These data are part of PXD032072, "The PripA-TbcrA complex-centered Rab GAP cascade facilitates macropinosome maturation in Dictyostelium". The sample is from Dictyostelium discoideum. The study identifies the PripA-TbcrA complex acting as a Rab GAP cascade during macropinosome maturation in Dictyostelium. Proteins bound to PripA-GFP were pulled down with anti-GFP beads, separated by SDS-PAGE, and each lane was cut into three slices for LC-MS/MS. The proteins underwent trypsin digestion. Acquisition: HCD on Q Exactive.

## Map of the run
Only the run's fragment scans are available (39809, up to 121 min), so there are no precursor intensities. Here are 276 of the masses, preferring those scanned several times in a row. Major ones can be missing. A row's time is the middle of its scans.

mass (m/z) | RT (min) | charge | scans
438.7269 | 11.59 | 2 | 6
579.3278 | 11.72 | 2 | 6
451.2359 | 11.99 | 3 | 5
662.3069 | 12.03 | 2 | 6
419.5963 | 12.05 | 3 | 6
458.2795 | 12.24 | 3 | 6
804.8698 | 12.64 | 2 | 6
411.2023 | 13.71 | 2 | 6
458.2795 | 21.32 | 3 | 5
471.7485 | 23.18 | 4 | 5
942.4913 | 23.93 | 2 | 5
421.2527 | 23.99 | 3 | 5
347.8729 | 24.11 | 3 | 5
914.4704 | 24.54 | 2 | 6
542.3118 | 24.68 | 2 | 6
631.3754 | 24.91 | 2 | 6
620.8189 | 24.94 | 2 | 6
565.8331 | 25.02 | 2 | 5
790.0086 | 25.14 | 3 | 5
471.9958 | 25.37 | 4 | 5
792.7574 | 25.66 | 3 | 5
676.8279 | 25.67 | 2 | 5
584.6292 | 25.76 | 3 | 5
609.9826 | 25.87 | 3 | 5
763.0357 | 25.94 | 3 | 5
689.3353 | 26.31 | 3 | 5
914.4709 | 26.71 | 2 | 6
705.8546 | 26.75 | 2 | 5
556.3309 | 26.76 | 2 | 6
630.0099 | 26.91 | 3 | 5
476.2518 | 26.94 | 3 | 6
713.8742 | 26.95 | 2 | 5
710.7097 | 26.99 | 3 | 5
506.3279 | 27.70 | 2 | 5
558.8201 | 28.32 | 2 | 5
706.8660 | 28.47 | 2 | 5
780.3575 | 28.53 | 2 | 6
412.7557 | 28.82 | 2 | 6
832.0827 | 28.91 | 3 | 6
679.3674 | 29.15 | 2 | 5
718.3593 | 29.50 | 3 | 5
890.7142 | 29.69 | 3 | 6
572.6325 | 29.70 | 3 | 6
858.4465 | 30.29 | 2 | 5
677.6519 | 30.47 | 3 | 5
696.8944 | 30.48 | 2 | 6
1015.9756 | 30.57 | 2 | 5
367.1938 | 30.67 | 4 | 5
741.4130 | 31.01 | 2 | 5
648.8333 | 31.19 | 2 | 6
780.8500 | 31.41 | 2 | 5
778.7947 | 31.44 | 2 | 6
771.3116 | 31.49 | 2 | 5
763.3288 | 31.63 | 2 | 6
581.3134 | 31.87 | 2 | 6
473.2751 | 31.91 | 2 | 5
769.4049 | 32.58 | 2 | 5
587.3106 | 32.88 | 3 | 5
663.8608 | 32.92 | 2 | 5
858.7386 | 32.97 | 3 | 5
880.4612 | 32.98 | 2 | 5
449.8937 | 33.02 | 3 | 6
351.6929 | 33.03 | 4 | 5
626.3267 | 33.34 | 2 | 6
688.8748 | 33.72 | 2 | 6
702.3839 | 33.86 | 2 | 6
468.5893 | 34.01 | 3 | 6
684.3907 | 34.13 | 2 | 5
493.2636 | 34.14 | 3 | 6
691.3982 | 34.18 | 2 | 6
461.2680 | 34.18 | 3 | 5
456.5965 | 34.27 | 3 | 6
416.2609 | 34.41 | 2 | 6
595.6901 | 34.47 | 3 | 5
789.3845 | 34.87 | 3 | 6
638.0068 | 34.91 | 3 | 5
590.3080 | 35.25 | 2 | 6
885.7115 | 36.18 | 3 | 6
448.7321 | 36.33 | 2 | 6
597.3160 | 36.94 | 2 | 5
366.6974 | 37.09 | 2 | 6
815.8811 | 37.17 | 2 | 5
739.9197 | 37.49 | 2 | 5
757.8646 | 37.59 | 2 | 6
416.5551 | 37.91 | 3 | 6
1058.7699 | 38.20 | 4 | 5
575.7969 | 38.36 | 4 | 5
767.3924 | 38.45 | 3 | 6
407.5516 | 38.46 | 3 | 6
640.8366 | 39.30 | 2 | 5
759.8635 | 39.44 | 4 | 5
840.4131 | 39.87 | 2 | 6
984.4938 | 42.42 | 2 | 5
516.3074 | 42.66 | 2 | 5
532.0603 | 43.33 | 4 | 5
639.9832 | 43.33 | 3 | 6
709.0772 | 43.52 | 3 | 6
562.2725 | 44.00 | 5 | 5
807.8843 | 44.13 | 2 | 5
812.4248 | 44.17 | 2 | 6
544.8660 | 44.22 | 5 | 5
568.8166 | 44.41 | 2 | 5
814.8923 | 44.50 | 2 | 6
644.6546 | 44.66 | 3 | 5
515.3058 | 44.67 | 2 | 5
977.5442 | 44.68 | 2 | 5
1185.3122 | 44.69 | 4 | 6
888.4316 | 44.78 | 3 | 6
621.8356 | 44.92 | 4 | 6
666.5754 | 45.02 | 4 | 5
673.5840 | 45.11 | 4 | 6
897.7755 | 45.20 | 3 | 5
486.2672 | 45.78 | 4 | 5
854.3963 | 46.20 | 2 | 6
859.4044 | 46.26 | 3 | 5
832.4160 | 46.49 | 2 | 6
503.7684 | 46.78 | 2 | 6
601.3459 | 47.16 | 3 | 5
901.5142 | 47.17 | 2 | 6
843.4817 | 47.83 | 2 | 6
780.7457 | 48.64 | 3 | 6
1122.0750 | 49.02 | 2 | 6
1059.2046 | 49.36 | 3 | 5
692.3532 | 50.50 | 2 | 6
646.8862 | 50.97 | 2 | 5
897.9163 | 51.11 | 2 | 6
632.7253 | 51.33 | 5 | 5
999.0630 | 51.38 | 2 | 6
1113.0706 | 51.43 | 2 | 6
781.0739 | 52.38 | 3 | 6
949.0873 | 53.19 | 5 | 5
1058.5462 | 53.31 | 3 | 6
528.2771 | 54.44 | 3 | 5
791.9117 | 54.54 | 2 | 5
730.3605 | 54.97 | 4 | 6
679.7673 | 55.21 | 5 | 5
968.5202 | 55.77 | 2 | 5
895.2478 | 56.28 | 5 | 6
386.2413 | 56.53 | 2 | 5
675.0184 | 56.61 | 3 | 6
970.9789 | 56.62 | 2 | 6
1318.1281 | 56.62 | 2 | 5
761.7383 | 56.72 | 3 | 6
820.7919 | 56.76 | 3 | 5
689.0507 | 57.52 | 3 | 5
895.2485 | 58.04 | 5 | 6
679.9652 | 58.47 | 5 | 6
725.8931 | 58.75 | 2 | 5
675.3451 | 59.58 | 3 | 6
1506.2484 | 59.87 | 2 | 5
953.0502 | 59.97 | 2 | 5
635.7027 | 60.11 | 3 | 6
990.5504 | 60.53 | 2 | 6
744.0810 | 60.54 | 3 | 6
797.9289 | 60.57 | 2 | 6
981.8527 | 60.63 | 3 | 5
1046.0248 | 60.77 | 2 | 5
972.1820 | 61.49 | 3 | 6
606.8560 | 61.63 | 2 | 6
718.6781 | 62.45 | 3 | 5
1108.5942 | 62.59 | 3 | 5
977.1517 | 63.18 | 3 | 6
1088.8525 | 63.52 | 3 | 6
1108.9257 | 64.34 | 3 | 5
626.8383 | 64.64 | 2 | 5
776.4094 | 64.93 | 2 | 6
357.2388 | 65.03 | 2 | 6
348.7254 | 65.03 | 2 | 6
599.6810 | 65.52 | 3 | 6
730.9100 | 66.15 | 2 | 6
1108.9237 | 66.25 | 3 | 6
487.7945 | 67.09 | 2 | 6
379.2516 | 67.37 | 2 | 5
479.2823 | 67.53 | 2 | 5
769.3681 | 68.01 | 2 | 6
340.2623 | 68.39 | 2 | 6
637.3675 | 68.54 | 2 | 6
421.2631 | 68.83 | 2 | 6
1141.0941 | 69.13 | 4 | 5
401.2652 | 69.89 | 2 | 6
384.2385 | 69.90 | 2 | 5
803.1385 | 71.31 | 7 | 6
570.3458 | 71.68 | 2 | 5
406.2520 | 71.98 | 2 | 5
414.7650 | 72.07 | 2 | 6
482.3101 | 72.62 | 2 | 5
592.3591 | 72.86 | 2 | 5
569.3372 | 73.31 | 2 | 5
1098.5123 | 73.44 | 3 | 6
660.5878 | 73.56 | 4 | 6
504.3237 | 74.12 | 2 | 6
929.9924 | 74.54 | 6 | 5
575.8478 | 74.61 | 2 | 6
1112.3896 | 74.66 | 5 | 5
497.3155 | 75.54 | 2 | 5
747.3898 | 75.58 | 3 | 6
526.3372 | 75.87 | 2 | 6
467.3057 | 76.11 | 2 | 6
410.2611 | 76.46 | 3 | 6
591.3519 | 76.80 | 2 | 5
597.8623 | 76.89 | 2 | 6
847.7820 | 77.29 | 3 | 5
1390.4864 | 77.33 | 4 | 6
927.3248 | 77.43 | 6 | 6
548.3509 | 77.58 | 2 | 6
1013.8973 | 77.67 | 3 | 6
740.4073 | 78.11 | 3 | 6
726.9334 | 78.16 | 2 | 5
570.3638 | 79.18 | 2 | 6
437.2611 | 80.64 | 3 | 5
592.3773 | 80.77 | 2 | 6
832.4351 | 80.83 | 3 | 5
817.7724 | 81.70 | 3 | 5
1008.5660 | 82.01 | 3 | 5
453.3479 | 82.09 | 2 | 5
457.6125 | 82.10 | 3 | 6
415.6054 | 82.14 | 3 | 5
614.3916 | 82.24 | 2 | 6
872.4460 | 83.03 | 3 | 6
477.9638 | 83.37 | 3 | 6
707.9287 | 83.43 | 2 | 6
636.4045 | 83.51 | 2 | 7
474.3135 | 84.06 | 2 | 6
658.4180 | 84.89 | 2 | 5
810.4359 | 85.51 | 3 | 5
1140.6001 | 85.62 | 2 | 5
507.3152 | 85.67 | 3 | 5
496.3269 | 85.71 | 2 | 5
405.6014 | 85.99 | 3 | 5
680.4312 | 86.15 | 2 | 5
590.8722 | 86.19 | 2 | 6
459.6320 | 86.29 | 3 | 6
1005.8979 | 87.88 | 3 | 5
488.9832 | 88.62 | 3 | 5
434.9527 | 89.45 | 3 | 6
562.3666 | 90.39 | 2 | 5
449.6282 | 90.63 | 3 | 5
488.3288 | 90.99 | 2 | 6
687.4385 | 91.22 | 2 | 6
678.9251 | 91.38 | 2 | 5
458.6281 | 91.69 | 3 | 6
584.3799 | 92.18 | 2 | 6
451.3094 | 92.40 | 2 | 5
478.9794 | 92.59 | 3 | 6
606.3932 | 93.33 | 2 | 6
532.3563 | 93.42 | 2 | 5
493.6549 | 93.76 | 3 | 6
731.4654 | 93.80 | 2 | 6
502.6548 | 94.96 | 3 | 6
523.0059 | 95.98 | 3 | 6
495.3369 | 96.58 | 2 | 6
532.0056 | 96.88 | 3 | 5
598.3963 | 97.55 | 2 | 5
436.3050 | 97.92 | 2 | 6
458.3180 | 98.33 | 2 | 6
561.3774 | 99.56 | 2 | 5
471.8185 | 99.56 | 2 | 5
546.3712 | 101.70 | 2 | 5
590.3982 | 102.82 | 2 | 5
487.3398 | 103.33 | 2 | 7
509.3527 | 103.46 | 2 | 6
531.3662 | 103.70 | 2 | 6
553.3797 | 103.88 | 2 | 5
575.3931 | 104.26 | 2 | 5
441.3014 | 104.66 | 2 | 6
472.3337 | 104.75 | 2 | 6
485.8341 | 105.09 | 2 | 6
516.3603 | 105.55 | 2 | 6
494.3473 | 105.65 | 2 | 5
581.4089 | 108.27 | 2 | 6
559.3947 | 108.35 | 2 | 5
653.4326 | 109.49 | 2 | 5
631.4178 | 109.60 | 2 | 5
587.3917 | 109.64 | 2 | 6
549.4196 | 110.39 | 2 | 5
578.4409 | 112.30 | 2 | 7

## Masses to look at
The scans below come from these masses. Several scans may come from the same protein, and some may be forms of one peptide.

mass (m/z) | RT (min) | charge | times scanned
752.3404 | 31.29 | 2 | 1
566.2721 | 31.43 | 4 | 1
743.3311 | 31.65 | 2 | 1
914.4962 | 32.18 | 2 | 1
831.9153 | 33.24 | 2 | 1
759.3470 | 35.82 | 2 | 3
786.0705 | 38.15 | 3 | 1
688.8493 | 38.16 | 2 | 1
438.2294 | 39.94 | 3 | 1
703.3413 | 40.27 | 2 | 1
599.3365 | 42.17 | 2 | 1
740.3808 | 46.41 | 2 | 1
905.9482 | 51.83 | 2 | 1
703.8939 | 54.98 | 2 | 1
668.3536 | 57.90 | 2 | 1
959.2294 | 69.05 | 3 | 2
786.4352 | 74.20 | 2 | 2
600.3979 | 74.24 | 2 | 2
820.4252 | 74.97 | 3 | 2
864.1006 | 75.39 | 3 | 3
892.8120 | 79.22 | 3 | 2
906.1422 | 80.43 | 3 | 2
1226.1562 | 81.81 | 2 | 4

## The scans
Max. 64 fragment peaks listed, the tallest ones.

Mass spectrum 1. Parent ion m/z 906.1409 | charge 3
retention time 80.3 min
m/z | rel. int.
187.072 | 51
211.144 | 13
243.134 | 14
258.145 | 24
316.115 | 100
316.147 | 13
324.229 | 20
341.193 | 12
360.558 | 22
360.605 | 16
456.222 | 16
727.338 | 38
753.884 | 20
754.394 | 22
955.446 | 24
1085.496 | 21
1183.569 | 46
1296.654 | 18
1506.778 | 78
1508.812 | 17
Ion assignments: none
Rank 1: unknown

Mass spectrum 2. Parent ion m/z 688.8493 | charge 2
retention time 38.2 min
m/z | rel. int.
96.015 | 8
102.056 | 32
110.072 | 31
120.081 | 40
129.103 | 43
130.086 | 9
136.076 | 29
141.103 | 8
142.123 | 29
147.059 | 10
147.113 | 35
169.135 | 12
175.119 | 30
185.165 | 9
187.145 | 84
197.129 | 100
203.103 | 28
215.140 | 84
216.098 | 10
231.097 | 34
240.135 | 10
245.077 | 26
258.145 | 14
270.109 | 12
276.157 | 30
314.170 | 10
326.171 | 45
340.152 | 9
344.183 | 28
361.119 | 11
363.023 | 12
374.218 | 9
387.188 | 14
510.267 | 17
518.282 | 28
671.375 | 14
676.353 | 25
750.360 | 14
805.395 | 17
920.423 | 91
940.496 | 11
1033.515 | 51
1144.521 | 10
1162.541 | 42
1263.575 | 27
Ion assignments: 147.11 y1 +K, 276.16 y2 +E, 518.28 y4 +LE, 676.35 y6 +SA, 805.40 y7 +E, 920.42 y8 +D, 1033.52 y9 +I, 1162.54 y10 +E, 1263.58 y11 +T, 215.14 b2 +IT, 344.18 b3 +E, 129.10 y1-H2O, 130.09 y1-NH3, 258.15 y2-H2O, 387.19 y3-H2O, 1144.52 y10-H2O, 197.13 b2-H2O, 326.17 b3-H2O, 187.15 a2, 203.10 internal TE-CO, 231.10 internal TE, 245.08 internal DE, 314.17 internal ALE, 102.06 imm E
Rank 1: ITEIDESALEEK [99%]

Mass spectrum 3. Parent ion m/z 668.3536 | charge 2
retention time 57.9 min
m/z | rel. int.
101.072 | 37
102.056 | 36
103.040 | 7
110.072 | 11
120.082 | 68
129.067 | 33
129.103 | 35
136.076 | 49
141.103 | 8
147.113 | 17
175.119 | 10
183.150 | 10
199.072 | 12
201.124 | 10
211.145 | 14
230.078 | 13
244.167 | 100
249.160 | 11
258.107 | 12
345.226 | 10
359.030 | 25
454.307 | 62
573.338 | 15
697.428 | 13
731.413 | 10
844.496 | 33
Ion assignments: 147.11 y1 +K, 244.17 y2 +P, 454.31 y4 +PL, 697.43 y7 +SGV, 844.50 y8 +F, 129.07 b2 +GA, 258.11 b3 +E, 129.10 y1-H2O, 101.07 a2, 183.15 internal PL-CO, 211.15 internal PL, 102.06 imm E, 120.08 imm F
Rank 1: GAESFFSGVPLPK [99%]

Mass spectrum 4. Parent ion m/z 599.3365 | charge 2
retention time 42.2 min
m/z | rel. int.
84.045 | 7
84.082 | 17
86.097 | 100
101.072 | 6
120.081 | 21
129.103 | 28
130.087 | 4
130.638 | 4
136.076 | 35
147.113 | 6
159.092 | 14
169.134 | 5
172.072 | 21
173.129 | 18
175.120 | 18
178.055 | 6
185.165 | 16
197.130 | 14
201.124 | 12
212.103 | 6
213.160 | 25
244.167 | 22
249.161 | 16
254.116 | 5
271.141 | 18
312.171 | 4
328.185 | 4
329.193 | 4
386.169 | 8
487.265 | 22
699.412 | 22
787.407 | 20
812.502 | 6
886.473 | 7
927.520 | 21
Ion assignments: 175.12 y1 +R, 329.19 y3 +PG, 487.27 y5 +GT, 699.41 y7 +VI, 812.50 y8 +I, 927.52 y9 +D, 172.07 b2 +NG, 271.14 b3 +V, 386.17 b4 +D, 312.17 y3-NH3, 254.12 b3-NH3, 185.17 internal IV-CO, 213.16 internal IV, 328.19 internal VDI, 86.10 imm L/I
Rank 1: NGVDIVIGTPGR [99%]

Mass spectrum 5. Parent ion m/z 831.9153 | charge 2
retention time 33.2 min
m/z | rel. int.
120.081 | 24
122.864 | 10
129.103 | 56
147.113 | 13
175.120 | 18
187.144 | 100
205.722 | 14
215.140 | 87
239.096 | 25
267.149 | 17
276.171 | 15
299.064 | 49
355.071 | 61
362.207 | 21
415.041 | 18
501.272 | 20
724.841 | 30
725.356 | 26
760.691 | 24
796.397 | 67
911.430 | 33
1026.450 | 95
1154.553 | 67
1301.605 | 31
Ion assignments: 175.12 y1 +R, 276.17 y2 +T, 796.40 y6, 911.43 y7 +D, 1026.45 y8 +D, 1154.55 y9 +K, 1301.61 y10 +F, 724.84 y11++ +F, 215.14 b2 +TI, 362.21 b3 +F, 187.14 a2, 120.08 imm F
Rank 1: TIFFKDDGNYK[Carboxymethyl]TR [70%]; none of these [30%]

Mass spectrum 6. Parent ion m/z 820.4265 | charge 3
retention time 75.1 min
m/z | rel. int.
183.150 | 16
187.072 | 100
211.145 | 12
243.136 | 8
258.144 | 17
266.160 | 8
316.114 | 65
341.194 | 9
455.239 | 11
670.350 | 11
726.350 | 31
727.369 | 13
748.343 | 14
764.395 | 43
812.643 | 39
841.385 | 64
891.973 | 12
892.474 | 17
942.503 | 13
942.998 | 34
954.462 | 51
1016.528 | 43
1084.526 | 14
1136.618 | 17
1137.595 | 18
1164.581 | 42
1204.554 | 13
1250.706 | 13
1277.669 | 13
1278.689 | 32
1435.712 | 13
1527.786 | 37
Ion assignments: 341.19 y3 +GHK, 455.24 y4 +N, 726.35 y7 +GDV, 841.39 y8 +D, 954.46 y9 +L, 1204.55 y11 +VE[Cation:Na], 1527.79 y14 +PIL, 764.40 y14++, 891.97 y17++ +GVV, 942.50 y18++ +T, 187.07 b2 +GE, 316.11 b3 +E, 266.16 y2-H2O, 183.15 internal PI-CO, 211.15 internal PI, 243.14 internal EL, 258.14 internal TGV, 892.47 y17++ M+1
Rank 1: GEELFTGVVPILVELDGDVNGHK, carrying a sodium ion in place of a proton (+21.982 Da) at an undetermined site [90%]

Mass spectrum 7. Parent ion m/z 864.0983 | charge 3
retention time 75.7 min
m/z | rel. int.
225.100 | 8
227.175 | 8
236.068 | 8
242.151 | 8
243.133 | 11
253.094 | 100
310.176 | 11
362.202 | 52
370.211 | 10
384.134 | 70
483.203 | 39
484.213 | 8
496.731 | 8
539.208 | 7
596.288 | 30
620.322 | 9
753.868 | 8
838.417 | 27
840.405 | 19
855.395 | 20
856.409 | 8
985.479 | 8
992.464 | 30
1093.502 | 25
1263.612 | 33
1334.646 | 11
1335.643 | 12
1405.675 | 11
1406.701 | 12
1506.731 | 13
Ion assignments: 310.18 y2 +YK, 855.40 y7, 992.46 y8 +H, 496.73 y8++, 1093.50 y9 +T, 1263.61 y11 +GI, 1334.65 y12 +A, 1405.68 y13 +A, 1506.73 y14 +T, 753.87 y14++, 253.09 b2 +DH, 384.13 b3 +M, 483.20 b4 +V, 596.29 b5 +L, 838.42 b7 +LE, 985.48 b8 +F, 225.10 a2, 227.18 internal LL, 242.15 internal AGI, 243.13 internal LE, 1335.64 y12 M+1
Rank 1: DHMVLLEFVTAAGITHGMDELYK [99%]

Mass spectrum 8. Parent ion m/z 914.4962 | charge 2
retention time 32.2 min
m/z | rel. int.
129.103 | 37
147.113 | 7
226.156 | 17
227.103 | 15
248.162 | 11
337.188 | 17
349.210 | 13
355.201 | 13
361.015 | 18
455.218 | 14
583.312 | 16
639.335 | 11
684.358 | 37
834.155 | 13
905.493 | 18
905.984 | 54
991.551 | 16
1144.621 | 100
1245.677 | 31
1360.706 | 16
Ion assignments: 147.11 y1 +K, 248.16 y2 +T, 349.21 y3 +T, 1144.62 y11, 1245.68 y12 +T, 1360.71 y13 +D, 226.16 b2 +KP, 355.20 b3 +E, 583.31 b5 +ID, 684.36 b6 +T, 991.55 b9 +PPI, 639.34 b12++ +TNA, 129.10 y1-H2O, 337.19 b3-H2O, 905.49 precursor-H2O++, 905.98 precursor-NH3++, 227.10 internal PE, 455.22 internal PEID
Rank 1: KPEIDTPPITNATTTTK [99%]

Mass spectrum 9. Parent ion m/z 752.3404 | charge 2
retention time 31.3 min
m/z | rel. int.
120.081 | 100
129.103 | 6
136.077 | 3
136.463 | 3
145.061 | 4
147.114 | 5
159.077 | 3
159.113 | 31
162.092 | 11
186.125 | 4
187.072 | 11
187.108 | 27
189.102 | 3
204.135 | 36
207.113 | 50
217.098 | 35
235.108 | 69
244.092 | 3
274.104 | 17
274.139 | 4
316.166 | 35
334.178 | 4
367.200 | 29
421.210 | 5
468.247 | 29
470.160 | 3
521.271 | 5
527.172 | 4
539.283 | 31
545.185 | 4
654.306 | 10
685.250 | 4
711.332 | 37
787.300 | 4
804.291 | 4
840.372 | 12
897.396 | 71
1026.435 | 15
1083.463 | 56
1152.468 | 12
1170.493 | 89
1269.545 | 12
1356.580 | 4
Ion assignments: 147.11 y1 +K, 204.14 y2 +G, 367.20 y3 +Y, 468.25 y4 +T, 539.28 y5 +A, 654.31 y6 +D, 711.33 y7 +G, 840.37 y8 +E, 897.40 y9 +G, 1026.44 y10 +E, 1083.46 y11 +G, 1170.49 y12 +S, 1269.55 y13 +V, 1356.58 y14 +S, 235.11 b2 +FS, 334.18 b3 +V, 421.21 b4 +S, 129.10 y1-H2O, 186.13 y2-H2O, 187.11 y2-NH3, 521.27 y5-H2O, 1152.47 y12-H2O, 217.10 b2-H2O, 316.17 b3-H2O, 207.11 a2, 145.06 internal SG, 159.08 internal GE-CO, 187.07 internal GE, 244.09 internal GEG, 274.10 internal SGE, 274.14 internal SVS, 120.08 imm F, 136.08 imm Y
Rank 1: FSVSGEGEGDATYGK [99%]

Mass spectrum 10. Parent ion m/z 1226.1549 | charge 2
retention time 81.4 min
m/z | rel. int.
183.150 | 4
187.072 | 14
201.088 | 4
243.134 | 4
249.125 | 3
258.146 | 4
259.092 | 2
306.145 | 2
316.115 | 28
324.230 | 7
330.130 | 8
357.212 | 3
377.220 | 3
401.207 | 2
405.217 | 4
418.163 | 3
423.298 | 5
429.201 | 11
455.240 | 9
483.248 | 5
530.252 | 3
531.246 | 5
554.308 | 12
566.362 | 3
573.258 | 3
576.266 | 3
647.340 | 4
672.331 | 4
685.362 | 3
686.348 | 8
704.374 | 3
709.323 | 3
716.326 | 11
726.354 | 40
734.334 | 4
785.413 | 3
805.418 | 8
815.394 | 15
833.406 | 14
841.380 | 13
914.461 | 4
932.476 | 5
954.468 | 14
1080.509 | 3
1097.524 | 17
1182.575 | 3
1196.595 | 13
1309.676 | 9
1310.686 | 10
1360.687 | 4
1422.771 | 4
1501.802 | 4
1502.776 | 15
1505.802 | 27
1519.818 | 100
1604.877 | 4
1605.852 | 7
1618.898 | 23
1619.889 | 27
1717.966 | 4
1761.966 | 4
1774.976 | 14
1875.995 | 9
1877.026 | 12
Compared with scan 6, the neutral mass is about 7.96 Da lighter. The peaks in common include that scan's b2, b3, y4, y7, y8 and y9. Shifted by that mass: that scan's y11 to 1196.60, y14 to 1519.82.
Ion assignments: 455.24 y4, 554.31 y5 +V, 726.35 y7 +GD, 841.38 y8 +D, 954.47 y9 +L, 1097.52 y10 +E[Methyl], 1196.60 y11 +V, 1309.68 y12 +L, 1422.77 y13 +I, 1519.82 y14 +P, 1618.90 y15 +V, 1717.97 y16 +V, 1774.98 y17 +G, 187.07 b2 +GE, 316.12 b3 +E, 429.20 b4 +L, 576.27 b5 +F, 734.33 b7 +TG, 833.41 b8 +V, 932.48 b9 +V, 709.32 y7-NH3, 1080.51 y10-NH3, 1501.80 y14-H2O, 1502.78 y14-NH3, 716.33 b7-H2O, 815.39 b8-H2O, 914.46 b9-H2O, 401.21 a4, 243.13 internal EL, 249.13 internal FT, 258.15 internal TGV, 259.09 internal EE, 306.15 internal FTG, 324.23 internal PIL, 357.21 internal TGVV, 405.22 internal FTGV, 423.30 internal VPIL, 1310.69 y12 M+1, 1619.89 y15 M+1
Rank 1: GEELFTGVVPILVE[Methyl]LDGDVNGHK [90%]

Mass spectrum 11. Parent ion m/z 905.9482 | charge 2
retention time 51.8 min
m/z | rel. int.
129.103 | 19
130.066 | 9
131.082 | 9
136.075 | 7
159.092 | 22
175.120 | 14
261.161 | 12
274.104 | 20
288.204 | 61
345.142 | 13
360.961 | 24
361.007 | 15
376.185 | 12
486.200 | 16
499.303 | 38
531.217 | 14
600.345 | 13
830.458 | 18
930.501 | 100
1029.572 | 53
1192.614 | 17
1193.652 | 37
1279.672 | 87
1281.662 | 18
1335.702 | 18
Ion assignments: 175.12 y1 +R, 288.20 y2 +L, 499.30 y4 +PN, 600.35 y5 +T, 930.50 y8 +TTQ, 1029.57 y9 +V, 1279.67 y11 +SY, 274.10 b3 +TGD, 345.14 b4 +A, 531.22 b5 +W, 131.08 a2, 136.08 imm Y, 159.09 imm W
Rank 1: TGDAWSYVTTQTPNLR picked at isotope +1 [99%]

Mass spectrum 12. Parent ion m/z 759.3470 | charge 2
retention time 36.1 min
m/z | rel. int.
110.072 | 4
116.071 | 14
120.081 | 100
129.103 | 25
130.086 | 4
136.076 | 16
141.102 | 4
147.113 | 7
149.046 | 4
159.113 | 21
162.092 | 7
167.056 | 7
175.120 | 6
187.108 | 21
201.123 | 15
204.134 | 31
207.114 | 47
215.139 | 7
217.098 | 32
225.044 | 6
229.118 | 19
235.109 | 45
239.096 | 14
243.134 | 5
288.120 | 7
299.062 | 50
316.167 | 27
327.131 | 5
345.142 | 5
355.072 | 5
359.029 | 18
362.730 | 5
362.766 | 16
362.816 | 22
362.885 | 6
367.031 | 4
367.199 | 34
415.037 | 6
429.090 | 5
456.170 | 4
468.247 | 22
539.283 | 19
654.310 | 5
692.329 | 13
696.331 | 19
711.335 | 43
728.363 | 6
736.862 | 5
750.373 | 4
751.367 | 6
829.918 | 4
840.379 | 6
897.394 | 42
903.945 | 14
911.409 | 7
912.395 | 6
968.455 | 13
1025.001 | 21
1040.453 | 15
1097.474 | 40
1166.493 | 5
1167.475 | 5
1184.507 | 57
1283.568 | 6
Against scan 9, the neutral mass is about 14.01 Da heavier. Shared peaks include scan 9's y2, y3, y4, y5, y6, y7, y8 and y9. Moved by the same mass: that scan's y10 to 1040.45, y11 to 1097.47, y12 to 1184.51, y13 to 1283.57.
Ion assignments: 147.11 y1 +K, 204.13 y2 +G, 367.20 y3 +Y, 468.25 y4 +T, 539.28 y5 +A, 654.31 y6 +D, 711.34 y7 +G, 840.38 y8 +E, 897.39 y9 +G, 1040.45 y10 +E[Methyl], 1097.47 y11 +G, 1184.51 y12 +S, 1283.57 y13 +V, 235.11 b2 +FS, 129.10 y1-H2O, 130.09 y1-NH3, 187.11 y2-NH3, 1166.49 y12-H2O, 1167.48 y12-NH3, 217.10 b2-H2O, 316.17 b3-H2O, 207.11 a2, 288.12 internal SGE[Methyl], 345.14 internal SGE[Methyl]G, 120.08 imm F, 136.08 imm Y
Rank 1: FSVSGE[Methyl]GEGDATYGK [90%]

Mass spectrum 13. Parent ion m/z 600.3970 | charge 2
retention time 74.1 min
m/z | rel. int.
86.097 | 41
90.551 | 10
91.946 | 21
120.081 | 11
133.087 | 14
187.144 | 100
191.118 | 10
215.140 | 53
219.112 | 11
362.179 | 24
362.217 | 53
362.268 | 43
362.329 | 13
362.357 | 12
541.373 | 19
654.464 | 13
Ion assignments: 541.37 y5, 654.46 y6 +L, 215.14 b2 +TL, 187.14 a2, 191.12 internal AF-CO, 219.11 internal AF, 86.10 imm L/I, 120.08 imm F
Rank 1: TLAFLLPALLK [70%]; none of these [30%]

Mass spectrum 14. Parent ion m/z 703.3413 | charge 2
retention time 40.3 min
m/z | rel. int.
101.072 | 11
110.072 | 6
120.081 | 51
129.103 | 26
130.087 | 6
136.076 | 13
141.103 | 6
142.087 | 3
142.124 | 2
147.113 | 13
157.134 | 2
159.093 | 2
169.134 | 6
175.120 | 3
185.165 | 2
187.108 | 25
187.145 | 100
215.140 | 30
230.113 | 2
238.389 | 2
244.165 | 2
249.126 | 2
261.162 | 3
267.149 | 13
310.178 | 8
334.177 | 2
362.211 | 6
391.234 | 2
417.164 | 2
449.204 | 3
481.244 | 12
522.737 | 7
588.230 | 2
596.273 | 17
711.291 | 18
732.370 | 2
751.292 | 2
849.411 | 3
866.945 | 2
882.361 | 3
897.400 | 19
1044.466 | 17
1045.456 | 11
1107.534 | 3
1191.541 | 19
Ion assignments: 147.11 y1 +K, 310.18 y2 +Y, 481.24 y4 +GN, 596.27 y5 +D, 711.29 y6 +D, 897.40 y7 +K[Carboxymethyl], 449.20 y7++, 1044.47 y8 +F, 522.74 y8++, 1191.54 y9 +F, 215.14 b2 +TI, 362.21 b3 +F, 129.10 y1-H2O, 130.09 y1-NH3, 187.15 a2, 261.16 internal IF, 334.18 internal FK[Carboxymethyl], 417.16 internal K[Carboxymethyl]DD, 120.08 imm F, 136.08 imm Y
Rank 1: TIFFK[Carboxymethyl]DDGNYK [70%]; none of these [30%]

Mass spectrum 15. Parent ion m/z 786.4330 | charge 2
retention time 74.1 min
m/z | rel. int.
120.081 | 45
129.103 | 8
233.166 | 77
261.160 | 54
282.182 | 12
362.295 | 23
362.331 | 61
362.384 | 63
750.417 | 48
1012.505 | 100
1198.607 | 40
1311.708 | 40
Ion assignments: 750.42 y6, 1012.51 y8 +FD, 1198.61 y10 +SV, 1311.71 y11 +L, 261.16 b2 +LF, 233.17 a2, 120.08 imm F
Rank 1: LFLSVFDLTPTYR [90%]

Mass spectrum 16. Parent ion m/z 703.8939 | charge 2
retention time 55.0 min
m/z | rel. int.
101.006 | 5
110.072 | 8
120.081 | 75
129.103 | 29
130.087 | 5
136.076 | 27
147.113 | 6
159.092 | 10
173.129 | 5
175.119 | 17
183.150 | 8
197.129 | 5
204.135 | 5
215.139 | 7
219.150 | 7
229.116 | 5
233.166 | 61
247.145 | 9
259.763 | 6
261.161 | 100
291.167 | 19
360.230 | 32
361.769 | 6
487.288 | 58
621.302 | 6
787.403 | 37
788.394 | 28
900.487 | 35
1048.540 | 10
Ion assignments: 147.11 y1 +K, 204.14 y2 +G, 291.17 y3 +S, 487.29 y5 +PV, 787.40 y8 +GNE, 900.49 y9 +I, 261.16 b2 +LF, 360.23 b3 +V, 129.10 y1-H2O, 130.09 y1-NH3, 233.17 a2, 197.13 internal PV, 219.15 internal FV-CO, 247.15 internal FV, 120.08 imm F
Rank 1: LFVFIGNEPVSGK [99%]

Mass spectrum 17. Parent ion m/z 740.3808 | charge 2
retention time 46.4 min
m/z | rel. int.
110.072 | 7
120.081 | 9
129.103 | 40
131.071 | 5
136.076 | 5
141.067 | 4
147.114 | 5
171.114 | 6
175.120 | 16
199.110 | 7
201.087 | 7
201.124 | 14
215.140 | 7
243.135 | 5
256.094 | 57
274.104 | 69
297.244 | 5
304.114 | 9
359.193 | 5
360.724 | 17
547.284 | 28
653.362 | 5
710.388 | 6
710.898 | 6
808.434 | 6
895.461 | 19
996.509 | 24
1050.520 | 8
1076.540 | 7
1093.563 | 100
Ion assignments: 175.12 y1 +R, 808.43 y7, 895.46 y8 +S, 996.51 y9 +T, 1093.56 y10 +P, 547.28 y10++, 274.10 b3 +ASD, 1076.54 y10-NH3, 141.07 b2-H2O, 256.09 b3-H2O, 215.14 internal LT, 120.08 imm F
Rank 1: ASDLPTSNFSALTR [90%]

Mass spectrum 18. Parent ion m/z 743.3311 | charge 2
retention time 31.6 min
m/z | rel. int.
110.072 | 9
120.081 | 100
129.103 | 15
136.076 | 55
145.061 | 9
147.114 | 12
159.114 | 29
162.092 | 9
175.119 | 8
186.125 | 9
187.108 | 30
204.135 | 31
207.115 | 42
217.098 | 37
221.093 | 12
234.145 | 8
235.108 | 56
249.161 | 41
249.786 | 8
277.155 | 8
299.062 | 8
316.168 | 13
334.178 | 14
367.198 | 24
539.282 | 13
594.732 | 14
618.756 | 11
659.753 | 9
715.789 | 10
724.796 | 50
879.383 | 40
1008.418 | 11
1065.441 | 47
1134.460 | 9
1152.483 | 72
Against scan 9, the neutral mass is about 18.02 Da lighter. Recurring here: scan 9's b2, b3, y1, y2, y3 and y5. Moved by the same mass: scan 9's y9 to 879.38, y10 to 1008.42, y11 to 1065.44, y12 to 1152.48.
Ion assignments: 147.11 y1 +K, 204.14 y2 +G, 367.20 y3 +Y, 539.28 y5 +AT, 879.38 y9, 1008.42 y10 +E, 1065.44 y11 +G, 1152.48 y12 +S, 235.11 b2 +FS, 334.18 b3 +V, 129.10 y1-H2O, 186.13 y2-H2O, 187.11 y2-NH3, 1134.46 y12-H2O, 217.10 b2-H2O, 316.17 b3-H2O, 207.12 a2, 145.06 internal SG, 221.09 internal YG, 120.08 imm F, 136.08 imm Y
Rank 1: FSVSGEGEGD[Dehydrated]ATYGK [80%]; FSVSGEGE[Dehydrated]GDATYGK [10%]
The fragments leave the site open.

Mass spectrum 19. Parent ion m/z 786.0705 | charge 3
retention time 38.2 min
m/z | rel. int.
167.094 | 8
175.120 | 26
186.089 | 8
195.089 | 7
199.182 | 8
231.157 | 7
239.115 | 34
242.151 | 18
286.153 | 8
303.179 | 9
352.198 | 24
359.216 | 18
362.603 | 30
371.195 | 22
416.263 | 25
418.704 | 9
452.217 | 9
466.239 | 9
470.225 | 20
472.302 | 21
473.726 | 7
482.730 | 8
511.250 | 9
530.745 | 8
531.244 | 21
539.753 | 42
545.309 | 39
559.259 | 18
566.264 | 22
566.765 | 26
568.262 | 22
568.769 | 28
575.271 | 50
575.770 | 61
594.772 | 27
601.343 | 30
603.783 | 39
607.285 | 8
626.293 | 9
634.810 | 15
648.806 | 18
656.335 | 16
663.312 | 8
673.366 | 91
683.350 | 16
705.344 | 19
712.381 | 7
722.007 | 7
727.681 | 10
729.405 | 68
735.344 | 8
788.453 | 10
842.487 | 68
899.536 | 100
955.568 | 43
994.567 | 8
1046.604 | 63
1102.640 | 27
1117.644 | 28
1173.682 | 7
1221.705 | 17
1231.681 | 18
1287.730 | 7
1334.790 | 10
Ion assignments: none
Rank 1: none found

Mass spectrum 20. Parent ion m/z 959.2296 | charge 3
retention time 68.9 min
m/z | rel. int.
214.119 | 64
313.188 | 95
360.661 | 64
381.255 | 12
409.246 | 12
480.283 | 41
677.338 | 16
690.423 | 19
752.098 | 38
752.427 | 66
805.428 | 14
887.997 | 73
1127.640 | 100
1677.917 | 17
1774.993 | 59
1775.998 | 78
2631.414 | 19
Ion assignments: 677.34 y5, 805.43 y6 +K, 1677.92 y15, 1774.99 y16 +P, 888.00 y16++, 1127.64 y21++, 214.12 b2 +NV, 313.19 b3 +V, 409.25 internal LPPT, 480.28 internal PPTLA, 1776.00 y16 M+1
Rank 1: NVVVPLPPTLAPPAPAPIVINKPFEER [90%]

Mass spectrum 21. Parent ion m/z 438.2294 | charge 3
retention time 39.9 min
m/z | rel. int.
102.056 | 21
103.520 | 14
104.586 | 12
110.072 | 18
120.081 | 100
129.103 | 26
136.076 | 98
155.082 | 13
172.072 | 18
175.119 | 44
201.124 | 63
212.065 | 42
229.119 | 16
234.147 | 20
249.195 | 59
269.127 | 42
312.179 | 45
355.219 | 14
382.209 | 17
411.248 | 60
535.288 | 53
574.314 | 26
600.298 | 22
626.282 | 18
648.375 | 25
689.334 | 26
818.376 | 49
Ion assignments: 175.12 y1 +R, 312.18 y2 +H, 411.25 y3 +V, 574.31 y4 +Y, 689.33 y5 +D, 818.38 y6 +E, 600.30 y10++, 382.21 b4, 155.08 internal PG, 172.07 internal GN, 269.13 internal PGN, 626.28 internal PGNIED, 102.06 imm E, 110.07 imm H, 136.08 imm Y
Rank 1: LPGNIEDYVHR [99%]

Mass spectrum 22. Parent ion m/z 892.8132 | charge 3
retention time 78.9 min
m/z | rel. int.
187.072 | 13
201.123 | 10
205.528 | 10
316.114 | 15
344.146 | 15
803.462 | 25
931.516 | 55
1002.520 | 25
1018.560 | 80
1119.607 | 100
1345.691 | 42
Ion assignments: 803.46 y7, 931.52 y9 +GA, 1018.56 y10 +S, 1119.61 y11 +T, 1002.52 b9, 187.07 internal EG, 201.12 internal VT, 344.15 internal VED
Rank 1: FKEGDNVLVVEDLVTSGASVLETVR [60%]; none of these [40%]

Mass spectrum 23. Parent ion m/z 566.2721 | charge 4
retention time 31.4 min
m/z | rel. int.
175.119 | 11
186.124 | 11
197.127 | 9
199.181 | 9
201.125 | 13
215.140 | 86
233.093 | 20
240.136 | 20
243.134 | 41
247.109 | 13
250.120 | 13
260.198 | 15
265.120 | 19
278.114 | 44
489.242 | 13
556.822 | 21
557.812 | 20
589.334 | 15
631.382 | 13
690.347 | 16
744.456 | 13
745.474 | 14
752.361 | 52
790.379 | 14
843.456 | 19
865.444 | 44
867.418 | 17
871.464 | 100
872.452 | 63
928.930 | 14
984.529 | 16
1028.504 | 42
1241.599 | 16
Ion assignments: 589.33 y5, 752.36 y6 +M[Dioxidation], 865.44 y7 +I, 1028.50 y8 +Y, 489.24 y12+++, 790.38 y13++ +N, 928.93 y15++ +NY, 243.13 b2 +LE, 215.14 a2
Rank 1: LEYNYNSHNVYIM[Dioxidation]ADKQK [90%]

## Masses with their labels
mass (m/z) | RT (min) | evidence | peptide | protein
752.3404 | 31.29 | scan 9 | FSVSGEGEGDATYGK | GFP
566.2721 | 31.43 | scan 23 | LEYNYNSHNVYIM[Dioxidation]ADKQK | GFP
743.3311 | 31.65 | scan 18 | FSVSGEGEGD[Dehydrated]ATYGK (site uncertain) | GFP
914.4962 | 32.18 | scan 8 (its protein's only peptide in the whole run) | KPEIDTPPITNATTTTK | Uncharacterized protein (Q54CW8) (rests on one peptide)
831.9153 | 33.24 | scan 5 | TIFFKDDGNYK[Carboxymethyl]TR (uncertain) | GFP, if the peptide is right
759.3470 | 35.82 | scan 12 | FSVSGE[Methyl]GEGDATYGK | GFP
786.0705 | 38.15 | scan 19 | unlabelled | -
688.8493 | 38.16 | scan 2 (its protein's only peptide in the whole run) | ITEIDESALEEK | Phospholipid/glycerol acyltransferase domain-containing protein (Q54EU4) (rests on one peptide)
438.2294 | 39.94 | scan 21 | LPGNIEDYVHR | RNA helicase (Q54T87)
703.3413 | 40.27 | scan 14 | TIFFK[Carboxymethyl]DDGNYK (uncertain) | GFP, if the peptide is right
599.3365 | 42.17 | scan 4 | NGVDIVIGTPGR | RNA helicase (Q54T87)
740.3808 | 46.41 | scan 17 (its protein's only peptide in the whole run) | ASDLPTSNFSALTR | mdhA (rests on one peptide)
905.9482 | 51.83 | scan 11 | TGDAWSYVTTQTPNLR picked at isotope +1 | RNA helicase (Q54T87)
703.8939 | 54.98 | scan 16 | LFVFIGNEPVSGK | vps26
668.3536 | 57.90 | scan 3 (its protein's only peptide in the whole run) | GAESFFSGVPLPK | dwwA (rests on one peptide)
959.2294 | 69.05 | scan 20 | NVVVPLPPTLAPPAPAPIVINKPFEER | pyr56
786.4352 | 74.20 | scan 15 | LFLSVFDLTPTYR | vps26
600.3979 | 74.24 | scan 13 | TLAFLLPALLK (uncertain) | RNA helicase (Q54T87), if the peptide is right
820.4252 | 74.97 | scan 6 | GEELFTGVVPILVELDGDVNGHK plus a sodium ion in place of a proton (+21.982 Da), site not determined | GFP
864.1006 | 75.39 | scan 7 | DHMVLLEFVTAAGITHGMDELYK | GFP
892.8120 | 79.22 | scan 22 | FKEGDNVLVVEDLVTSGASVLETVR (uncertain) | pyr56, if the peptide is right
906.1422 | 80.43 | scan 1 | unlabelled | -
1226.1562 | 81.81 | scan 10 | GEELFTGVVPILVE[Methyl]LDGDVNGHK | GFP

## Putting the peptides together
- Scans 4, 11 and 21: 3 peptides of RNA helicase (DDB_G0281925, Q54T87). These scans cover residues 233-244, 438-448 and 458-473 of its 586 residues. Scan 13 may belong here too.
- Scans 6, 7, 9, 10, 12, 18 and 23: 4 peptides of Green fluorescent protein (GFP, P42212, Aequorea victoria). These scans cover residues 4-41, 141-158 and 216-238 of its 238 residues. Scans 5 and 14 may belong here too.
- Scans 15 and 16: 2 peptides of Vacuolar protein sorting-associated protein 26 (vps26, Q55CA0). These scans cover residues 39-51 and 251-263 of its 349 residues.